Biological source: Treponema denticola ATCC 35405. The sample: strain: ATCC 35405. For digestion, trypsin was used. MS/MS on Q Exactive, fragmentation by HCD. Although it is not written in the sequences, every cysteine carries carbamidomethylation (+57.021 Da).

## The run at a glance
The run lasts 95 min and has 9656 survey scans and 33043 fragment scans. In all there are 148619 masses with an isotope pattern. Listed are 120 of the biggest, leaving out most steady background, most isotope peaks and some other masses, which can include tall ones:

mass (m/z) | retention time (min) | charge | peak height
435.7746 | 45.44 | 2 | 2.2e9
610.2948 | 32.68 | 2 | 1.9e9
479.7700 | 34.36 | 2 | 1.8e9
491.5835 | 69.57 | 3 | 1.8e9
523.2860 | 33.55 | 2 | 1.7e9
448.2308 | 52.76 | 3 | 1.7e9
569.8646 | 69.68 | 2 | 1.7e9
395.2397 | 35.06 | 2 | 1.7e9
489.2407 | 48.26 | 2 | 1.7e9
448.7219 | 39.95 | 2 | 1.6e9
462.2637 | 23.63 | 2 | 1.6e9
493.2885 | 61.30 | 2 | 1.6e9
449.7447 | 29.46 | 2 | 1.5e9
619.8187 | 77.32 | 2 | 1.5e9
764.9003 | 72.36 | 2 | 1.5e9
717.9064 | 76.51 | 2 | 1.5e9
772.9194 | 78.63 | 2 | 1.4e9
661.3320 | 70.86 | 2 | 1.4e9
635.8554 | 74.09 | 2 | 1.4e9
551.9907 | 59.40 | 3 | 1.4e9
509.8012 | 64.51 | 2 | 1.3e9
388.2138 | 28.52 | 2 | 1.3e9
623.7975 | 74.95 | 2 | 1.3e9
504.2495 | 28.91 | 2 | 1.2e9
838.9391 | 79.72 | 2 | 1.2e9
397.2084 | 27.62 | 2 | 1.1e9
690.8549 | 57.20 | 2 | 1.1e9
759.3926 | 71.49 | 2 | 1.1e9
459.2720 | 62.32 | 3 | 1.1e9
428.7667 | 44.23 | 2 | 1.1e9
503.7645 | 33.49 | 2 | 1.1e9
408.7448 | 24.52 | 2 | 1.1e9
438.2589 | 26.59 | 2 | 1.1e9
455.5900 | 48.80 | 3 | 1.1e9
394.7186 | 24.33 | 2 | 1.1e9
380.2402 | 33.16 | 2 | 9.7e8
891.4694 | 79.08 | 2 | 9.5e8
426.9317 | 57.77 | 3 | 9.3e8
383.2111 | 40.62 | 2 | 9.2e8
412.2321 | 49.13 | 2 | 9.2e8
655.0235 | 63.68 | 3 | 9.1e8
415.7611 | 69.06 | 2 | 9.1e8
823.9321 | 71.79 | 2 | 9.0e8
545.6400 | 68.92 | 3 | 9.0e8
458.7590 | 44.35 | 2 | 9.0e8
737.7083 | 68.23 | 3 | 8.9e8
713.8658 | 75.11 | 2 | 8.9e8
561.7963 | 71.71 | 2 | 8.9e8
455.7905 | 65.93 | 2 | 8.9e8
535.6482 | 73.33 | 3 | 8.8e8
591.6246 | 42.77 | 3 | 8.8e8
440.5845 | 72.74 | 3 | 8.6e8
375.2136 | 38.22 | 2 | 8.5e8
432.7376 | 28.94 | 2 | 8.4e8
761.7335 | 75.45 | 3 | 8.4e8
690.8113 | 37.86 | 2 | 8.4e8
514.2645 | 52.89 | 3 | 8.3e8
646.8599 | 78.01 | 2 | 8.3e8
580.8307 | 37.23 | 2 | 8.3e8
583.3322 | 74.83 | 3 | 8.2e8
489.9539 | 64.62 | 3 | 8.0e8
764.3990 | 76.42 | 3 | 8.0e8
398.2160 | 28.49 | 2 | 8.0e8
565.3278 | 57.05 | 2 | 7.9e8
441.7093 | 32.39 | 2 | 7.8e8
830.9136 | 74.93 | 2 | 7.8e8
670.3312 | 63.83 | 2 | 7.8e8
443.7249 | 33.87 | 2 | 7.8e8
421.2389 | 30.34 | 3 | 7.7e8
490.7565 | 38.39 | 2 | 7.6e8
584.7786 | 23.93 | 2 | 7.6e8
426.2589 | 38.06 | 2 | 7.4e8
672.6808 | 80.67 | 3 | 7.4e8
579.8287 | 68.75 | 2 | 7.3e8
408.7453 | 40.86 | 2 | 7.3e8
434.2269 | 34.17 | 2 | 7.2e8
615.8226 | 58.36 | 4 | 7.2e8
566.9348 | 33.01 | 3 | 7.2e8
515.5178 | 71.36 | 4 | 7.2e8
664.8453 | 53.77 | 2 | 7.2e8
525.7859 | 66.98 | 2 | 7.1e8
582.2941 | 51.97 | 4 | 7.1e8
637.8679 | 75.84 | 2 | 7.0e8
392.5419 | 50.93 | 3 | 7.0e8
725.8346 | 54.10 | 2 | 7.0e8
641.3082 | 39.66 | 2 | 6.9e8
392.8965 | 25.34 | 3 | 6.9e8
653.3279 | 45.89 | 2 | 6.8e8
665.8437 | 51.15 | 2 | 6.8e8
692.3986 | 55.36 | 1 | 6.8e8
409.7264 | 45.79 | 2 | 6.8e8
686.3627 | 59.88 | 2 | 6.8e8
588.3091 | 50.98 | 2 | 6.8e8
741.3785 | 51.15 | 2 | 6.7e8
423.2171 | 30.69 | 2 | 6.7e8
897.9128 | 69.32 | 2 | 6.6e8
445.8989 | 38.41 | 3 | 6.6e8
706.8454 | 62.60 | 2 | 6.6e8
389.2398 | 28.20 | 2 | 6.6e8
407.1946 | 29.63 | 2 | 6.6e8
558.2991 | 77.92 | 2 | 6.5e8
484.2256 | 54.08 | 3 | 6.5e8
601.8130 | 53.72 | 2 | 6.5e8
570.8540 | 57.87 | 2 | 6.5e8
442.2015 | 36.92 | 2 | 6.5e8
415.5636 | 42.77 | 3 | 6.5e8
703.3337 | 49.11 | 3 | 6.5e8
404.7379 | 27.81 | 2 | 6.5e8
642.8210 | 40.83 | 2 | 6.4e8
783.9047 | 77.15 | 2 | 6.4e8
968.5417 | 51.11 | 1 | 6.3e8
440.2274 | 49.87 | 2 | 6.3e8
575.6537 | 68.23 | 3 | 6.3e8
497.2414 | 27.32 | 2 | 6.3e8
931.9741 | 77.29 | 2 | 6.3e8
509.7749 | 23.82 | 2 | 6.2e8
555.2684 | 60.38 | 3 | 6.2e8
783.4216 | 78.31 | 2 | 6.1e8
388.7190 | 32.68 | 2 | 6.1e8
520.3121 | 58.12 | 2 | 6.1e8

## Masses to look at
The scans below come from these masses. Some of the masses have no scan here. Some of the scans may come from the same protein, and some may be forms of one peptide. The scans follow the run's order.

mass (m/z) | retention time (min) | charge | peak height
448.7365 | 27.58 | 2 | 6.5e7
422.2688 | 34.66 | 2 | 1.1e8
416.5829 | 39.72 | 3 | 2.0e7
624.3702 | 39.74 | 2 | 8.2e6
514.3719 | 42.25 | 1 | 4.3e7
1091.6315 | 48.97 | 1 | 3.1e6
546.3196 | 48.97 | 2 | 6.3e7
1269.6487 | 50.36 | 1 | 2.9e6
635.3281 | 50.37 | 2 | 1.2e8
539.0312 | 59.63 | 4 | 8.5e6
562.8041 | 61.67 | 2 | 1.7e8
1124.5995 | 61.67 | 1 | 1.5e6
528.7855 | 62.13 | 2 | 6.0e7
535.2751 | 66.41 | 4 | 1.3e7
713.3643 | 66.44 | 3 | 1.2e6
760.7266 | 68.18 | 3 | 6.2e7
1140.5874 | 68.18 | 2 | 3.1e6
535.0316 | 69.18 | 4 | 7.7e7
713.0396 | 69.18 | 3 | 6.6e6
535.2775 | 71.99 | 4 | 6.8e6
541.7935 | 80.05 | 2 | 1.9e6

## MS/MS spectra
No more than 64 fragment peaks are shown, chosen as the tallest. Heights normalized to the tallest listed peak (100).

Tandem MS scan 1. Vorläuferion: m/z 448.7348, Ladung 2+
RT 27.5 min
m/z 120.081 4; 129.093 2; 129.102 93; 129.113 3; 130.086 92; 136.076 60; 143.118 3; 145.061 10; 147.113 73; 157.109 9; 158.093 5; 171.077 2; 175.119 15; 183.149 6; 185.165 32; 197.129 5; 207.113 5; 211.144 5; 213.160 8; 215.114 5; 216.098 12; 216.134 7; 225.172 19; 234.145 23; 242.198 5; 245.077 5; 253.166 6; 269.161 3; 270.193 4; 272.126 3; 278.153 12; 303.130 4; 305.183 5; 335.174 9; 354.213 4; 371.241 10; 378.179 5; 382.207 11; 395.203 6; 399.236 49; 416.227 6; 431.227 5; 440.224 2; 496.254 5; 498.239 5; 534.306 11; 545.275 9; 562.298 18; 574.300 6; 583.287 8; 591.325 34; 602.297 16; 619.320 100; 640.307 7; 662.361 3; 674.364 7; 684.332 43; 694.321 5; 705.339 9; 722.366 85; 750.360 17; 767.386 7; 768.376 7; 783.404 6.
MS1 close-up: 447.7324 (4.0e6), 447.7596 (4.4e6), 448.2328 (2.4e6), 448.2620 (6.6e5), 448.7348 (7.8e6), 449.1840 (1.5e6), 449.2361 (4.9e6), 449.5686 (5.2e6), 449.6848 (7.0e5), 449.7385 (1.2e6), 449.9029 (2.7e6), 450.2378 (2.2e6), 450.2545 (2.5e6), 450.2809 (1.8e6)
Match: RIEYGMK - 90%
Peak labels:
* 147.113 = y1 +K
* 278.153 = y2 +M
* 335.174 = y3 +G
* 498.239 = y4 +Y
* 270.193 = b2 +RI
* 399.236 = b3 +E
* 562.298 = b4 +Y
* 619.320 = b5 +G
* 750.360 = b6 +M
* 129.102 = y1-18
* 130.086 = y1-17
* 253.166 = b2-17
* 382.207 = b3-17
* 545.275 = b4-17
* 602.297 = b5-17
* 129.113 = a1
* 242.198 = a2
* 371.241 = a3
* 534.306 = a4
* 591.325 = a5
* 722.366 = a6
* 440.224 = p-17(2+)
* 136.076 = imm(Y)
Probable co-eluting peptide: IVTSTYGR/2 at m/z 448.75, with y1 175.119, b2 213.160, y3 395.203, y4 496.254, y5 583.287, y6 684.332, y7 783.404

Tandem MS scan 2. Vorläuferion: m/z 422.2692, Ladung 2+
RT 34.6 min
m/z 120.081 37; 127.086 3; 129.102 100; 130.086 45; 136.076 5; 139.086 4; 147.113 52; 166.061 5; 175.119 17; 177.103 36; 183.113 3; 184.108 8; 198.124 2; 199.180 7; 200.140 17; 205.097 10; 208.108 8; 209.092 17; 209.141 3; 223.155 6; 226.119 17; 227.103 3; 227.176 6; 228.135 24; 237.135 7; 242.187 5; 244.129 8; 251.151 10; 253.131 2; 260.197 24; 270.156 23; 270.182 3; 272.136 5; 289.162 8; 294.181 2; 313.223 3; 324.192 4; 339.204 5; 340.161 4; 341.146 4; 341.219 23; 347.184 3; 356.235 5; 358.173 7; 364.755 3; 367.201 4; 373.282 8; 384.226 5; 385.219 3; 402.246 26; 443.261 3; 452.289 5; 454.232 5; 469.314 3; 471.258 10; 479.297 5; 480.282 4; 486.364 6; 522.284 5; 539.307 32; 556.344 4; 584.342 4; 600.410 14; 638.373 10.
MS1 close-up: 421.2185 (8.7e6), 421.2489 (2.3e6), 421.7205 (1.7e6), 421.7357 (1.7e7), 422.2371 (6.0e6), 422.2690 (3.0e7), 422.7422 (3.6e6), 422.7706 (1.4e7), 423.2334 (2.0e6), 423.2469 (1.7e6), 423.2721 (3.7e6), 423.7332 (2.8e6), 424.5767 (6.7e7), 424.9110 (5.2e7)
Match: DKNLLLK - 50% or DKNIIIK - 50%
Peak labels, taking the likeliest candidate:
* 147.113 = y1 +K
* 260.197 = y2 +L
* 373.282 = y3 +L
* 486.364 = y4 +L
* 600.410 = y5 +N
* 364.755 = y6(2+) +K
* 244.129 = b2 +DK
* 358.173 = b3 +N
* 471.258 = b4 +L
* 584.342 = b5 +L
* 129.102 = y1-18
* 130.086 = y1-17
* 242.187 = y2-18
* 226.119 = b2-18
* 227.103 = b2-17
* 340.161 = b3-18
* 341.146 = b3-17
* 454.232 = b4-17
* 443.261 = a4
* 556.344 = a5
* 341.219 = internal-NLL
* 469.314 = internal-KNLL

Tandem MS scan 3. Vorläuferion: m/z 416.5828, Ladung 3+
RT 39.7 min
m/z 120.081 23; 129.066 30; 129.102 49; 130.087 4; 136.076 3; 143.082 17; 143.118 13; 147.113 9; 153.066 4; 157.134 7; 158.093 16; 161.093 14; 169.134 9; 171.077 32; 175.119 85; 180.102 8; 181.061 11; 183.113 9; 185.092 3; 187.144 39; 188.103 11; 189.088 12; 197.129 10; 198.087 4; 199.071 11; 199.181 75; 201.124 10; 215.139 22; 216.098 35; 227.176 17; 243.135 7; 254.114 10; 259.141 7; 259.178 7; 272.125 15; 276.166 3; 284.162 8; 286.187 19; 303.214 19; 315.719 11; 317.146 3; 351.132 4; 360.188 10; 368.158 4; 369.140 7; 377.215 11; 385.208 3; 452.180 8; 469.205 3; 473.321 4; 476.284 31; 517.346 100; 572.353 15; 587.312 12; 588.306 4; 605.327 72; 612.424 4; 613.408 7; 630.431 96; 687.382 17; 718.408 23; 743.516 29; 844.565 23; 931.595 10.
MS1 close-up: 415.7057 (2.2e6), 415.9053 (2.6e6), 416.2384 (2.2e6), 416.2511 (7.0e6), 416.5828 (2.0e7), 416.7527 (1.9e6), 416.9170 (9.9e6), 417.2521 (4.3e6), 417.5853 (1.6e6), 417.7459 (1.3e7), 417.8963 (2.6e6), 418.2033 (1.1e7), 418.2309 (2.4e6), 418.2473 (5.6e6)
Match: TNTSTIITIKR - 99%
Peak labels:
* 175.119 = y1 +R
* 303.214 = y2 +K
* 517.346 = y4 +TI
* 259.178 = y4(2+)
* 630.431 = y5 +I
* 315.719 = y5(2+)
* 743.516 = y6 +I
* 844.565 = y7 +T
* 931.595 = y8 +S
* 216.098 = b2 +TN
* 317.146 = b3 +T
* 158.093 = y1-17
* 286.187 = y2-17
* 612.424 = y5-18
* 613.408 = y5-17
* 198.087 = b2-18
* 199.071 = b2-17
* 188.103 = a2
* 161.093 = internal-TS-28
* 171.077 = internal-TS-18
* 187.144 = internal-TI-28
* 189.088 = internal-TS
* 197.129 = internal-TI-18
* 199.181 = internal-II-28
* 215.139 = internal-TI
* 227.176 = internal-II

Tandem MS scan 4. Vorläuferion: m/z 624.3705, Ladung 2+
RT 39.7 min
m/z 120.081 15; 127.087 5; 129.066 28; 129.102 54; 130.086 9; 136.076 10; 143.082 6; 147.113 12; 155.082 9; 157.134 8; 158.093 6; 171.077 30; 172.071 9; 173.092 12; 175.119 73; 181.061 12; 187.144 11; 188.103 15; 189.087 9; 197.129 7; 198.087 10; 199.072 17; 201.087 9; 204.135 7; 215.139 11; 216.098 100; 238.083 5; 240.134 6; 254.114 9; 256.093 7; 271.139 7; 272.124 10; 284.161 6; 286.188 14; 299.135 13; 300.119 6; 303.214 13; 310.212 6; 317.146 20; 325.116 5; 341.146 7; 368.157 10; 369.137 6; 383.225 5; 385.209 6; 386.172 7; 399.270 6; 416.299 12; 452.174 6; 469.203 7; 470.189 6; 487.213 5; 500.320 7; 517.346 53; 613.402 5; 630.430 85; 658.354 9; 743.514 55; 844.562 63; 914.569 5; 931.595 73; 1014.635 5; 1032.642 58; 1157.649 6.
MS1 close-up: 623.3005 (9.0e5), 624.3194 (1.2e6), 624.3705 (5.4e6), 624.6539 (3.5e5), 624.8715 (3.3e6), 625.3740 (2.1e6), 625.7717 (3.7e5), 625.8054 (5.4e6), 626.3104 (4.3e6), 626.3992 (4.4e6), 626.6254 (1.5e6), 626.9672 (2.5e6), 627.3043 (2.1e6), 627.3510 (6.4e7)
Same neutral mass as scan 3, at another charge and at about the same time. The peaks in common include that scan's b3, y1, y2, y4, y5, y6, y7 and y8.
Match: TNTSTIITIKR - 99%
Peak labels:
* 175.119 = y1 +R
* 303.214 = y2 +K
* 416.299 = y3 +I
* 517.346 = y4 +T
* 630.430 = y5 +I
* 743.514 = y6 +I
* 844.562 = y7 +T
* 931.595 = y8 +S
* 1032.642 = y9 +T
* 216.098 = b2 +TN
* 317.146 = b3 +T
* 158.093 = y1-17
* 286.188 = y2-17
* 399.270 = y3-17
* 500.320 = y4-17
* 613.402 = y5-17
* 914.569 = y8-17
* 1014.635 = y9-18
* 198.087 = b2-18
* 199.072 = b2-17
* 299.135 = b3-18
* 300.119 = b3-17
* 386.172 = b4-18
* 487.213 = b5-18
* 188.103 = a2
* 171.077 = internal-TS-18
* 187.144 = internal-TI-28
* 189.087 = internal-TS
* 197.129 = internal-TI-18
* 215.139 = internal-TI

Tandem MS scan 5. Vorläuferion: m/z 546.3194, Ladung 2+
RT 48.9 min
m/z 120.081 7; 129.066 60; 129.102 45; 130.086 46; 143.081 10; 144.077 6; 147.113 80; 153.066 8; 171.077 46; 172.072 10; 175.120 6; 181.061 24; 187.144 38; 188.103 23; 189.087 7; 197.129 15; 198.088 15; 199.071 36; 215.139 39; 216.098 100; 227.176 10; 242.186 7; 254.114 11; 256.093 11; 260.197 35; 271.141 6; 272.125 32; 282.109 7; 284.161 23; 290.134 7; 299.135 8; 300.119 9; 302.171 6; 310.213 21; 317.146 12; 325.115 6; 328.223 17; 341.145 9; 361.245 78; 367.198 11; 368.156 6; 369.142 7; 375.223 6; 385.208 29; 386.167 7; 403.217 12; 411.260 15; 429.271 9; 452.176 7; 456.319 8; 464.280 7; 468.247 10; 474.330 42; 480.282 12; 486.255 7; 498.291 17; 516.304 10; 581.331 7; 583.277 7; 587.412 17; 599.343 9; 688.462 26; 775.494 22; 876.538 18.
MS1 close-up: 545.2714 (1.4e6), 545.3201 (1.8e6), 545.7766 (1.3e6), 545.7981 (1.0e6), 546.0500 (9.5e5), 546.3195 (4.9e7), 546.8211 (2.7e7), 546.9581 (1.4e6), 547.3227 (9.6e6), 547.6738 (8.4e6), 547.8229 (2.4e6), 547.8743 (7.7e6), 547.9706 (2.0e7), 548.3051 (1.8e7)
Against scan 4, this peptide measures about 156.10 Da lighter. The peaks in common include that scan's b2 and b3. Moved by the same mass: scan 4's y2 to 147.113 (y1 here), y3 to 260.197 (y2 here), y4 to 361.245 (y3 here), y5 to 474.330 (y4 here), y6 to 587.412 (y5 here).
Match: TNTSTIITIK - 99%
Peak labels:
* 147.113 = y1 +K
* 260.197 = y2 +I
* 361.245 = y3 +T
* 474.330 = y4 +I
* 587.412 = y5 +I
* 688.462 = y6 +T
* 775.494 = y7 +S
* 876.538 = y8 +T
* 216.098 = b2 +TN
* 317.146 = b3 +T
* 129.102 = y1-18
* 130.086 = y1-17
* 242.186 = y2-18
* 456.319 = y4-18
* 198.088 = b2-18
* 199.071 = b2-17
* 299.135 = b3-18
* 300.119 = b3-17
* 386.167 = b4-18
* 188.103 = a2
* 171.077 = internal-TS-18
* 187.144 = internal-TI-28
* 189.087 = internal-TS
* 197.129 = internal-TI-18
* 215.139 = internal-TI
* 227.176 = internal-II
* 272.125 = internal-TST-18
* 284.161 = internal-STI-18
* 290.134 = internal-TST
* 302.171 = internal-STI
* 310.213 = internal-TII-18
* 328.223 = internal-TII
* 403.217 = internal-TSTI
* 429.271 = internal-TIIT

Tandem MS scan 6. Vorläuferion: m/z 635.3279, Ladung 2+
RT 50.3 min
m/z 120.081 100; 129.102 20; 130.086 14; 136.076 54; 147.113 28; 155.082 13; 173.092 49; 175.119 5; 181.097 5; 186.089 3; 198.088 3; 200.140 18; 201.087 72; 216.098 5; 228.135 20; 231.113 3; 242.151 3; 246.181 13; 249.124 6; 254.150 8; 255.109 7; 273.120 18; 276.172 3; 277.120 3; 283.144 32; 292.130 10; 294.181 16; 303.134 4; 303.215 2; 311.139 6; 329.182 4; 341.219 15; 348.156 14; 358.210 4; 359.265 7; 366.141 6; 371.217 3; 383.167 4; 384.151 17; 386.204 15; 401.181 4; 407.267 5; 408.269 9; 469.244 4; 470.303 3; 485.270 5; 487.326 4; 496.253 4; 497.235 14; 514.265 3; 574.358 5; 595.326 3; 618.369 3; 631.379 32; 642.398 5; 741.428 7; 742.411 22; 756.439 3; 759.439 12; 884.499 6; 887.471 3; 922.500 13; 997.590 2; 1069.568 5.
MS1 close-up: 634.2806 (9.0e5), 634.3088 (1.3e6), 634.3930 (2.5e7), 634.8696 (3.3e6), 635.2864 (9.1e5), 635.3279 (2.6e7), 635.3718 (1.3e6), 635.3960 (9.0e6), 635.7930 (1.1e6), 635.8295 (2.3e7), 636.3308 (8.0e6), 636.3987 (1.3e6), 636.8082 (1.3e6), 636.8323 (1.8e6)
Match: AEFYQGSQLVK - 99%
Peak labels:
* 147.113 = y1 +K
* 246.181 = y2 +V
* 359.265 = y3 +L
* 487.326 = y4 +Q
* 574.358 = y5 +S
* 631.379 = y6 +G
* 759.439 = y7 +Q
* 922.500 = y8 +Y
* 1069.568 = y9 +F
* 201.087 = b2 +AE
* 348.156 = b3 +F
* 129.102 = y1-18
* 130.086 = y1-17
* 470.303 = y4-17
* 741.428 = y7-18
* 742.411 = y7-17
* 371.217 = y7-18(2+)
* 173.092 = a2
* 186.089 = internal-QG
* 198.088 = internal-SQ-18
* 216.098 = internal-SQ
* 242.151 = internal-QL
* 249.124 = internal-EF-28
* 255.109 = internal-QGS-18
* 273.120 = internal-QGS
* 277.120 = internal-EF
* 283.144 = internal-FY-28
* 292.130 = internal-YQ
* 311.139 = internal-FY
* 329.182 = internal-SQL
* 341.219 = internal-QLV
* 386.204 = internal-GSQL
* 401.181 = internal-QGSQ
* 120.081 = imm(F)
* 136.076 = imm(Y)

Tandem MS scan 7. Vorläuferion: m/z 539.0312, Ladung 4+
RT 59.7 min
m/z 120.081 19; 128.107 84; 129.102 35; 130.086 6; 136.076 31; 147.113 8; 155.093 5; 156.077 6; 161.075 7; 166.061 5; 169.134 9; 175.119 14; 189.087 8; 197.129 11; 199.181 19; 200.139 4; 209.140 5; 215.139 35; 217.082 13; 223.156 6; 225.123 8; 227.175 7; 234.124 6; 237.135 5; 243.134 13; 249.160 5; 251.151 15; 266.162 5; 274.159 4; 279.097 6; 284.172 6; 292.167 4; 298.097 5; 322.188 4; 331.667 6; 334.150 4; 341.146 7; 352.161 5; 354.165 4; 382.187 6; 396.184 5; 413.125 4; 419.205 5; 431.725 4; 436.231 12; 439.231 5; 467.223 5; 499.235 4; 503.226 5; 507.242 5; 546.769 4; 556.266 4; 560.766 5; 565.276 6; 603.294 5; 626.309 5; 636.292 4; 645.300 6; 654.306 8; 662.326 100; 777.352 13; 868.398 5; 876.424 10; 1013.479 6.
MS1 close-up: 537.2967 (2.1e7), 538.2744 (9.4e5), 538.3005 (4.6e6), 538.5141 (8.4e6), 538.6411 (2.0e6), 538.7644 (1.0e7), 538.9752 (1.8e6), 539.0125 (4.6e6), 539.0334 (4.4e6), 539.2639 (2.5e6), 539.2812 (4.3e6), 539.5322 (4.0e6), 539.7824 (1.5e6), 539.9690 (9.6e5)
Match: ILELYDYKEVNGIM[Oxidation]TAHK - 60% or none of these - 40%
Peak labels:
* 147.113 = y1 +K
* 284.172 = y2 +H
* 603.294 = y5 +M[Oxidation]TA
* 227.175 = b2 +IL
* 129.102 = y1-18
* 130.086 = y1-17
* 266.162 = y2-18
* 439.231 = y4-17
* 199.181 = a2
* 136.076 = imm(Y)

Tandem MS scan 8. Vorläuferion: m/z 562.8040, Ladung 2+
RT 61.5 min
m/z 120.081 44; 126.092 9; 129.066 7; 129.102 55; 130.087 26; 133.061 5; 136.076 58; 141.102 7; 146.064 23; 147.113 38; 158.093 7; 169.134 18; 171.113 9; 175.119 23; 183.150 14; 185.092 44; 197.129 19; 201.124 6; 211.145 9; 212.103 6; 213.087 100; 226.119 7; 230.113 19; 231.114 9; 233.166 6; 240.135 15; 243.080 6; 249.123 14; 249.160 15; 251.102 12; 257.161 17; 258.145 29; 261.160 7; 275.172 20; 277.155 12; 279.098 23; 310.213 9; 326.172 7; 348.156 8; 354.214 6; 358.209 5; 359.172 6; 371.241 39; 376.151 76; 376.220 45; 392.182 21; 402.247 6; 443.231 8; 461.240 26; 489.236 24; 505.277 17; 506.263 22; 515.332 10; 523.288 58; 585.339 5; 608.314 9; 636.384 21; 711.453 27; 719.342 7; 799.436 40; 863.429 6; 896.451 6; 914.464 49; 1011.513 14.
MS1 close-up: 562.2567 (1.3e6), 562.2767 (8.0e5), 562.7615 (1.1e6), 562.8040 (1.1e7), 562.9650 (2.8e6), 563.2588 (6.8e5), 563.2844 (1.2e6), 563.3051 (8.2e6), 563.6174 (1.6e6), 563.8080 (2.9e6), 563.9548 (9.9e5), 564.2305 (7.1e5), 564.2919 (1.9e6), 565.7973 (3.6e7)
Match: IPDYIFTQK - 99%
Peak labels:
* 147.113 = y1 +K
* 275.172 = y2 +Q
* 376.220 = y3 +T
* 523.288 = y4 +F
* 799.436 = y6 +YI
* 914.464 = y7 +D
* 1011.513 = y8 +P
* 506.263 = y8(2+)
* 211.145 = b2 +IP
* 326.172 = b3 +D
* 489.236 = b4 +Y
* 129.102 = y1-18
* 130.087 = y1-17
* 257.161 = y2-18
* 258.145 = y2-17
* 358.209 = y3-18
* 505.277 = y4-18
* 896.451 = y7-18
* 183.150 = a2
* 461.240 = a4
* 185.092 = internal-PD-28
* 212.103 = internal-TQ-18
* 213.087 = internal-PD
* 230.113 = internal-TQ
* 231.114 = internal-FT-18
* 233.166 = internal-IF-28
* 249.123 = internal-FT
* 249.160 = internal-YI-28
* 251.102 = internal-DY-28
* 261.160 = internal-IF
* 277.155 = internal-YI
* 279.098 = internal-DY
* 376.151 = internal-PDY
* 392.182 = internal-DYI
* 120.081 = imm(F)
* 136.076 = imm(Y)

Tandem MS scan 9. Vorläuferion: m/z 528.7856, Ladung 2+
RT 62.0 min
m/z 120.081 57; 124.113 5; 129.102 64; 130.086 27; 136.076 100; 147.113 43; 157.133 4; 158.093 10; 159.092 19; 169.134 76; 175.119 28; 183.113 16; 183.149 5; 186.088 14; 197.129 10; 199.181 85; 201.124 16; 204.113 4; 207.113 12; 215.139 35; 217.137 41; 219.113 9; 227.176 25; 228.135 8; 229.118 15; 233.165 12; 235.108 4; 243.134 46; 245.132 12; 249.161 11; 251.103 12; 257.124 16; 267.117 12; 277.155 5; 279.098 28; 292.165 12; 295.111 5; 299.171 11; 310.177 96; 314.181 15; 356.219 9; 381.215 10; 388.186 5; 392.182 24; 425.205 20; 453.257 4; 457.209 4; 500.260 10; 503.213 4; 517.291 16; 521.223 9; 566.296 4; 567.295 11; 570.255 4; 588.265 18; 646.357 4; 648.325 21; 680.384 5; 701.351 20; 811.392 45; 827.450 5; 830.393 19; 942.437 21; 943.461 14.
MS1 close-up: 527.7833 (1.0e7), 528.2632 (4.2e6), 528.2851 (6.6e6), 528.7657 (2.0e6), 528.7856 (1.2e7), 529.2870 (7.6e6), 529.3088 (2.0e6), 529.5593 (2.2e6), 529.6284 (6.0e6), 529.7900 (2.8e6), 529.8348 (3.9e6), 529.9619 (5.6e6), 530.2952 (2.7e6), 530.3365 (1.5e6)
Match: ILELYDYK - 99%
Peak labels:
* 147.113 = y1 +K
* 310.177 = y2 +Y
* 425.205 = y3 +D
* 588.265 = y4 +Y
* 701.351 = y5 +L
* 830.393 = y6 +E
* 227.176 = b2 +IL
* 356.219 = b3 +E
* 129.102 = y1-18
* 130.086 = y1-17
* 292.165 = y2-18
* 570.255 = y4-18
* 199.181 = a2
* 392.182 = internal-LYD
* 521.223 = internal-ELYD
* 136.076 = imm(Y)

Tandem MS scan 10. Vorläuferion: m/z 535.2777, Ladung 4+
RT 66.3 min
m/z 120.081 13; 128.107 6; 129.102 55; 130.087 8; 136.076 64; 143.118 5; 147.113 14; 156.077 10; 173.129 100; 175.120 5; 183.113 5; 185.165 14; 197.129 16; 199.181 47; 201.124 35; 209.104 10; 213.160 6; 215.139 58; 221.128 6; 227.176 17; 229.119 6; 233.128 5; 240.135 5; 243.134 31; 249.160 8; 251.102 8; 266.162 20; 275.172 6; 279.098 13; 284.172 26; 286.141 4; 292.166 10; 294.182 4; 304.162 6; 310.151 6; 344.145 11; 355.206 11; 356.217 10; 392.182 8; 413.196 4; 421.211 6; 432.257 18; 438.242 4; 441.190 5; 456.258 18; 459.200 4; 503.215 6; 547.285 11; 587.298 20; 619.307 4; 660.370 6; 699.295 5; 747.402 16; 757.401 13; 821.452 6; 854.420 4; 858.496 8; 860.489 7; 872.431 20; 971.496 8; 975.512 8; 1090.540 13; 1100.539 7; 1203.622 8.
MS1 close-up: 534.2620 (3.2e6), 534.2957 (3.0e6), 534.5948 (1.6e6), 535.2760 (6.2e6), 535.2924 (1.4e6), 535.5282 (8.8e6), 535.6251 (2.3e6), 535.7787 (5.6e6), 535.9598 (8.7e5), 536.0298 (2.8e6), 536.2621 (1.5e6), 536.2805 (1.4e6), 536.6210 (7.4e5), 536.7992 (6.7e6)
Compared with scan 9, this peptide measures about 1081.53 Da heavier. Shared peaks include that scan's b2, b3 and y1.
Match: ILELYDYKEVN[Deamidated]GIMTAHK - 99%
Peak labels:
* 147.113 = y1 +K
* 284.172 = y2 +H
* 355.206 = y3 +A
* 456.258 = y4 +T
* 587.298 = y5 +M
* 757.401 = y7 +GI
* 872.431 = y8 +N[Deamidated]
* 971.496 = y9 +V
* 1100.539 = y10 +E
* 227.176 = b2 +IL
* 356.217 = b3 +E
* 747.402 = b6 +LYD
* 129.102 = y1-18
* 130.087 = y1-17
* 266.162 = y2-18
* 438.242 = y4-18
* 854.420 = y8-18
* 199.181 = a2
* 286.141 = internal-N[Deamidated]GI
* 310.151 = internal-TAH
* 344.145 = internal-EVN[Deamidated]
* 392.182 = internal-LYD
* 421.211 = internal-YKE
* 441.190 = internal-MTAH
* 136.076 = imm(Y)

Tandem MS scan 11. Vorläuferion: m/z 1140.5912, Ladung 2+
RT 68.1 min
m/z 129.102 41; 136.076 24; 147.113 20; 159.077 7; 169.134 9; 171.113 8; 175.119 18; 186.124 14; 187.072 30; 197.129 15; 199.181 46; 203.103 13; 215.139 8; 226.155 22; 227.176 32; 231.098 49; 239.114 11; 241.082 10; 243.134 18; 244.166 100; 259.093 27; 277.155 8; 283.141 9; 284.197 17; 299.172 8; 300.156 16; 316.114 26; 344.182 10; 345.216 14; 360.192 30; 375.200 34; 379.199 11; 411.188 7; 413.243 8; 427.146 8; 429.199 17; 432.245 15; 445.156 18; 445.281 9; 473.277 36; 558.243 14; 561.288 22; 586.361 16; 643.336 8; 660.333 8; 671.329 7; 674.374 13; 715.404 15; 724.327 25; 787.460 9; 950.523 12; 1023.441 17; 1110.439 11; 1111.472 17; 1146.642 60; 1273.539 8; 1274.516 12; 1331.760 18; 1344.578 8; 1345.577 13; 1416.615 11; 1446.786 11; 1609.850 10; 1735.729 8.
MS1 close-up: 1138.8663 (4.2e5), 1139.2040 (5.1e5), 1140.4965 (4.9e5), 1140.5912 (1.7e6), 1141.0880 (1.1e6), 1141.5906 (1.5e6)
Match: ILGEEEYDGKPVYLIESTPK - 99%
Peak labels:
* 147.113 = y1 +K
* 244.166 = y2 +P
* 345.216 = y3 +T
* 432.245 = y4 +S
* 561.288 = y5 +E
* 674.374 = y6 +I
* 787.460 = y7 +L
* 950.523 = y8 +Y
* 1146.642 = y10 +PV
* 1331.760 = y12 +GK
* 1446.786 = y13 +D
* 1609.850 = y14 +Y
* 227.176 = b2 +IL
* 284.197 = b3 +G
* 413.243 = b4 +E
* 671.329 = b6 +EE
* 129.102 = y1-18
* 226.155 = y2-18
* 199.181 = a2
* 300.156 = internal-LGE
* 316.114 = internal-GEE
* 360.192 = internal-PVY
* 429.199 = internal-LGEE
* 445.156 = internal-GEEE
* 473.277 = internal-PVYL
* 586.361 = internal-PVYLI
* 715.404 = internal-PVYLIE
* 136.076 = imm(Y)

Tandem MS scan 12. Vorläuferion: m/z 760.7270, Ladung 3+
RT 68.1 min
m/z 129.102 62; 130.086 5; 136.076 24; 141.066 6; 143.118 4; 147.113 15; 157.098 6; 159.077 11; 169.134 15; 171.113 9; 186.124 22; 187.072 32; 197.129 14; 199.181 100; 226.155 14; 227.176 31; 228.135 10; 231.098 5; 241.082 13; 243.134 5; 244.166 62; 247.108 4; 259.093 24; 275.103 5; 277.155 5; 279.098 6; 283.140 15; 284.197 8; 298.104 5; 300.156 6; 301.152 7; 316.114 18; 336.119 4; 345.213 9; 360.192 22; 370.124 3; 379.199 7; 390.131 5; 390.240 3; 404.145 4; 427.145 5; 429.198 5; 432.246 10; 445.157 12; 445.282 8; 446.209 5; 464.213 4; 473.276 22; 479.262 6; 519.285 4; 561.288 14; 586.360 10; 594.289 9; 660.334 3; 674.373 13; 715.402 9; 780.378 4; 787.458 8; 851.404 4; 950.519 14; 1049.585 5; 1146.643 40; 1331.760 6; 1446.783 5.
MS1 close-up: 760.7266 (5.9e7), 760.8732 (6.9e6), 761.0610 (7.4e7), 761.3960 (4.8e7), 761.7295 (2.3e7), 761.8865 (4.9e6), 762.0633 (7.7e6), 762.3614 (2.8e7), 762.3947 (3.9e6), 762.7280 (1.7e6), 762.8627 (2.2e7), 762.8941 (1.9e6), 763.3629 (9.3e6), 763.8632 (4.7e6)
Same neutral mass as scan 11, in a different charge state and at about the same time. Shared peaks include that scan's y4, y5, y6, y7, y8, y10, y12 and y13.
Match: ILGEEEYDGKPVYLIESTPK - 99%
Peak labels:
* 147.113 = y1 +K
* 244.166 = y2 +P
* 345.213 = y3 +T
* 432.246 = y4 +S
* 561.288 = y5 +E
* 674.373 = y6 +I
* 787.458 = y7 +L
* 950.519 = y8 +Y
* 1049.585 = y9 +V
* 1146.643 = y10 +P
* 1331.760 = y12 +GK
* 1446.783 = y13 +D
* 227.176 = b2 +IL
* 284.197 = b3 +G
* 129.102 = y1-18
* 130.086 = y1-17
* 226.155 = y2-18
* 199.181 = a2
* 143.118 = internal-LG-28
* 159.077 = internal-GE-28
* 169.134 = internal-PV-28
* 171.113 = internal-LG
* 186.124 = internal-GK
* 187.072 = internal-GE
* 197.129 = internal-PV
* 231.098 = internal-EE-28
* 241.082 = internal-EE-18
* 243.134 = internal-IE
* 259.093 = internal-EE
* 277.155 = internal-YL
* 279.098 = internal-YD
* 298.104 = internal-GEE-18
* 300.156 = internal-LGE
* 301.152 = internal-DGK
* 316.114 = internal-GEE
* 336.119 = internal-YDG
* 360.192 = internal-PVY
* 390.240 = internal-YLI
* 429.198 = internal-LGEE
* 445.157 = internal-GEEE
* 464.213 = internal-YDGK
* 473.276 = internal-PVYL
* 519.285 = internal-YLIE
* 586.360 = internal-PVYLI
* 715.402 = internal-PVYLIE
* 136.076 = imm(Y)

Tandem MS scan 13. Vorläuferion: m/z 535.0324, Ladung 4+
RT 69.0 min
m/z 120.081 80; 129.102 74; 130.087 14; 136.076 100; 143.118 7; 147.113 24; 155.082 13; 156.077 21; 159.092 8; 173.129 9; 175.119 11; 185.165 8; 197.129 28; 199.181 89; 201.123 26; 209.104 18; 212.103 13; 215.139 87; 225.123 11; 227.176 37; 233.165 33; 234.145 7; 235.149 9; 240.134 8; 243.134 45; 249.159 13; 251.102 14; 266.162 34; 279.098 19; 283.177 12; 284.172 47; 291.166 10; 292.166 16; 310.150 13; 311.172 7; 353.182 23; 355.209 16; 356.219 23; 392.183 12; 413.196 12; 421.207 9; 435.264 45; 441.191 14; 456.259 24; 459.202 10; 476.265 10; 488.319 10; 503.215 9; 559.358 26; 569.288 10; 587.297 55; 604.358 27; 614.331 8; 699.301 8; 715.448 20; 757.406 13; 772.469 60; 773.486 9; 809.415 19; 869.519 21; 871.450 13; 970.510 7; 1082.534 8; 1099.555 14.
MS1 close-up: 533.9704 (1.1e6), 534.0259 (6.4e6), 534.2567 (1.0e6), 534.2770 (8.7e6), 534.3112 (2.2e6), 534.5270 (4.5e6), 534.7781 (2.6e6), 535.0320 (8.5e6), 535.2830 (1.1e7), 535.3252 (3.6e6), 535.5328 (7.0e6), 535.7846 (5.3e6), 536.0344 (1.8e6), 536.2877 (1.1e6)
Compared with scan 10, this peptide measures about 0.98 Da lighter. Recurring here: scan 10's b2, b3, y1, y2, y3, y4, y5 and y7. Shifted by that mass: scan 10's y8 to 871.450, y9 to 970.510, y10 to 1099.555.
Match: ILELYDYKEVNGIMTAHK - 99%
Peak labels:
* 147.113 = y1 +K
* 284.172 = y2 +H
* 355.209 = y3 +A
* 456.259 = y4 +T
* 587.297 = y5 +M
* 757.406 = y7 +GI
* 871.450 = y8 +N
* 970.510 = y9 +V
* 1099.555 = y10 +E
* 614.331 = y11(2+) +K
* 227.176 = b2 +IL
* 356.219 = b3 +E
* 129.102 = y1-18
* 130.087 = y1-17
* 266.162 = y2-18
* 569.288 = y5-18
* 1082.534 = y10-17
* 199.181 = a2
* 310.150 = internal-TAH
* 392.183 = internal-LYD
* 421.207 = internal-YKE
* 441.191 = internal-MTAH
* 136.076 = imm(Y)

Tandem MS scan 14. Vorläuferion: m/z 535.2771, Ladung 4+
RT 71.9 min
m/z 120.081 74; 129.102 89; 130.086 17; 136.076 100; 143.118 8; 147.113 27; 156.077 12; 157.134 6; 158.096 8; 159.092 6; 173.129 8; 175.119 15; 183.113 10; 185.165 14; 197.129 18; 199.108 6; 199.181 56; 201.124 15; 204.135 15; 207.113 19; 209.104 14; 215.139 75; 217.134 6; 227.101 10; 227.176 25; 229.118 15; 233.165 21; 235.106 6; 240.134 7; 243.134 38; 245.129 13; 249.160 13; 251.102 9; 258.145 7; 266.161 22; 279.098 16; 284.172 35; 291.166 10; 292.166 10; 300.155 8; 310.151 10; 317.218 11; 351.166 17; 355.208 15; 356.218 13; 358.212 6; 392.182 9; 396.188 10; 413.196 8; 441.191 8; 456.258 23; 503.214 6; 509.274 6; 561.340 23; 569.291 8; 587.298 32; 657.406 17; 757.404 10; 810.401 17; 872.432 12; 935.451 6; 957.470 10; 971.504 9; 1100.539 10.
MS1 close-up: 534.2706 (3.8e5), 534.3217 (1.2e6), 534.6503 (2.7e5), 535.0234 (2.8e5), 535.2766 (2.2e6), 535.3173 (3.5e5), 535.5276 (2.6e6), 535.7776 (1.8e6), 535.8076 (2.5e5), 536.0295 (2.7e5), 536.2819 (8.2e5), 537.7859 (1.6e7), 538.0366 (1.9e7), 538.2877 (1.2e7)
The same precursor as scan 10, but 6 min later. The peaks in common include that scan's y2, y3, y4, y5, y7, y8, y9 and y10.
Match: ILELYDYKEVN[Deamidated]GIMTAHK - 99%
Peak labels:
* 147.113 = y1 +K
* 284.172 = y2 +H
* 355.208 = y3 +A
* 456.258 = y4 +T
* 587.298 = y5 +M
* 757.404 = y7 +GI
* 872.432 = y8 +N[Deamidated]
* 971.504 = y9 +V
* 1100.539 = y10 +E
* 227.176 = b2 +IL
* 356.218 = b3 +E
* 129.102 = y1-18
* 130.086 = y1-17
* 266.161 = y2-18
* 569.291 = y5-18
* 199.181 = a2
* 310.151 = internal-TAH
* 392.182 = internal-LYD
* 441.191 = internal-MTAH
* 136.076 = imm(Y)

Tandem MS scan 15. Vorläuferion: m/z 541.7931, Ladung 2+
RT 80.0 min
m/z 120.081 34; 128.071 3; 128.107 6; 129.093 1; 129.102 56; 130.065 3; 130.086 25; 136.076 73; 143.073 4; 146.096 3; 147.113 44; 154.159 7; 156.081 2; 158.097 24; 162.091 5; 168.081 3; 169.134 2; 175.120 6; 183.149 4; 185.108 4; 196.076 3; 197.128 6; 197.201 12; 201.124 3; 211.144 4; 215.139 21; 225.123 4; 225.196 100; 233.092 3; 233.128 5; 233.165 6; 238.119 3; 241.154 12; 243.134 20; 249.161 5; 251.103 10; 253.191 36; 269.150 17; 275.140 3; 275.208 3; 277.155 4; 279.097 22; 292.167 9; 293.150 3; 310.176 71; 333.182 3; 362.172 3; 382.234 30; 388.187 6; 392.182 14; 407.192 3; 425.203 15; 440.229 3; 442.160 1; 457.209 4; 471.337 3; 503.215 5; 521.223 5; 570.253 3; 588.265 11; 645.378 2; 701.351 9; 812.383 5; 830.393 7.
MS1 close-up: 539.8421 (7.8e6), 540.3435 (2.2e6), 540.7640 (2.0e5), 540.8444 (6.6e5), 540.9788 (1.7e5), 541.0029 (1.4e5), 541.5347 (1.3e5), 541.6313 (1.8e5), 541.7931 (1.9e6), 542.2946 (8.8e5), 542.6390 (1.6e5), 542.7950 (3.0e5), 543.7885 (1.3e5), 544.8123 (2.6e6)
Against scan 9, this peptide measures about 26.01 Da heavier. Recurring here: that scan's y1, y2, y3, y4, y5 and y6. Moved by the same mass: scan 9's b2 to 253.191, b3 to 382.234.
Match: [Delta:H(2)C(2)]-ILELYDYK - 90%
Peak labels:
* 147.113 = y1 +K
* 310.176 = y2 +Y
* 425.203 = y3 +D
* 588.265 = y4 +Y
* 701.351 = y5 +L
* 830.393 = y6 +E
* 253.191 = b2 +[Delta:H(2)C(2)]-IL
* 382.234 = b3 +E
* 129.102 = y1-18
* 130.086 = y1-17
* 292.167 = y2-18
* 293.150 = y2-17
* 407.192 = y3-18
* 570.253 = y4-18
* 812.383 = y6-18
* 225.196 = a2
* 215.139 = internal-LE-28
* 225.123 = internal-LE-18
* 243.134 = internal-LE
* 249.161 = internal-LY-28
* 251.103 = internal-YD-28
* 277.155 = internal-LY
* 279.097 = internal-YD
* 392.182 = internal-LYD
* 442.160 = internal-YDY
* 521.223 = internal-ELYD
* 136.076 = imm(Y)

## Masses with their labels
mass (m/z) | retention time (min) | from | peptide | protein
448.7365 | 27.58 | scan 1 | RIEYGMK | Uncharacterized protein TP-0789 domain-containing protein (Q73QH5)
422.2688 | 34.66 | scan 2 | DKNLLLK (I or L uncertain) | Uncharacterized protein TP-0789 domain-containing protein (Q73QH5)
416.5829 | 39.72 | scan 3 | TNTSTIITIKR | Uncharacterized protein TP-0789 domain-containing protein (Q73QH5)
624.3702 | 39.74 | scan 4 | TNTSTIITIKR | Uncharacterized protein TP-0789 domain-containing protein (Q73QH5)
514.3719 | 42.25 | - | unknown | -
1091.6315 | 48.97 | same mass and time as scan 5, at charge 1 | TNTSTIITIK | Uncharacterized protein TP-0789 domain-containing protein (Q73QH5)
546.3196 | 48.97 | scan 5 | TNTSTIITIK | Uncharacterized protein TP-0789 domain-containing protein (Q73QH5)
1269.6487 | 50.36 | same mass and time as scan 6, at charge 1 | AEFYQGSQLVK | Uncharacterized protein TP-0789 domain-containing protein (Q73QH5)
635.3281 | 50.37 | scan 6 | AEFYQGSQLVK | Uncharacterized protein TP-0789 domain-containing protein (Q73QH5)
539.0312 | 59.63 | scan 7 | ILELYDYKEVNGIM[Oxidation]TAHK (uncertain) | Uncharacterized protein TP-0789 domain-containing protein (Q73QH5), if the peptide is right
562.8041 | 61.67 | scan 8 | IPDYIFTQK | Uncharacterized protein TP-0789 domain-containing protein (Q73QH5)
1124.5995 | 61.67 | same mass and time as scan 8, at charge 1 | IPDYIFTQK | Uncharacterized protein TP-0789 domain-containing protein (Q73QH5)
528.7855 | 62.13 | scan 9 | ILELYDYK | Uncharacterized protein TP-0789 domain-containing protein (Q73QH5)
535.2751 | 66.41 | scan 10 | ILELYDYKEVN[Deamidated]GIMTAHK | Uncharacterized protein TP-0789 domain-containing protein (Q73QH5)
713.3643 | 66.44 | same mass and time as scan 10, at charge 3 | ILELYDYKEVN[Deamidated]GIMTAHK | Uncharacterized protein TP-0789 domain-containing protein (Q73QH5)
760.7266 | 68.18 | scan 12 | ILGEEEYDGKPVYLIESTPK | Uncharacterized protein TP-0789 domain-containing protein (Q73QH5)
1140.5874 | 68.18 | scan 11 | ILGEEEYDGKPVYLIESTPK | Uncharacterized protein TP-0789 domain-containing protein (Q73QH5)
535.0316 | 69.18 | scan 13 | ILELYDYKEVNGIMTAHK | Uncharacterized protein TP-0789 domain-containing protein (Q73QH5)
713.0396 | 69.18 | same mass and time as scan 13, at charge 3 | ILELYDYKEVNGIMTAHK | Uncharacterized protein TP-0789 domain-containing protein (Q73QH5)
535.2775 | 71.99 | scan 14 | ILELYDYKEVN[Deamidated]GIMTAHK | Uncharacterized protein TP-0789 domain-containing protein (Q73QH5)
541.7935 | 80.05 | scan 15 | [Delta:H(2)C(2)]-ILELYDYK | Uncharacterized protein TP-0789 domain-containing protein (Q73QH5)

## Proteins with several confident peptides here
- Scans 1, 2, 3, 4, 5, 6, 8, 9, 10, 11, 12, 13, 14 and 15: 9 peptides of Uncharacterized protein TP-0789 domain-containing protein (TDE_0468, Q73QH5). These scans cover residues 147-166, 182-217 and 225-250 of its 257 residues. Scan 7 may belong here too.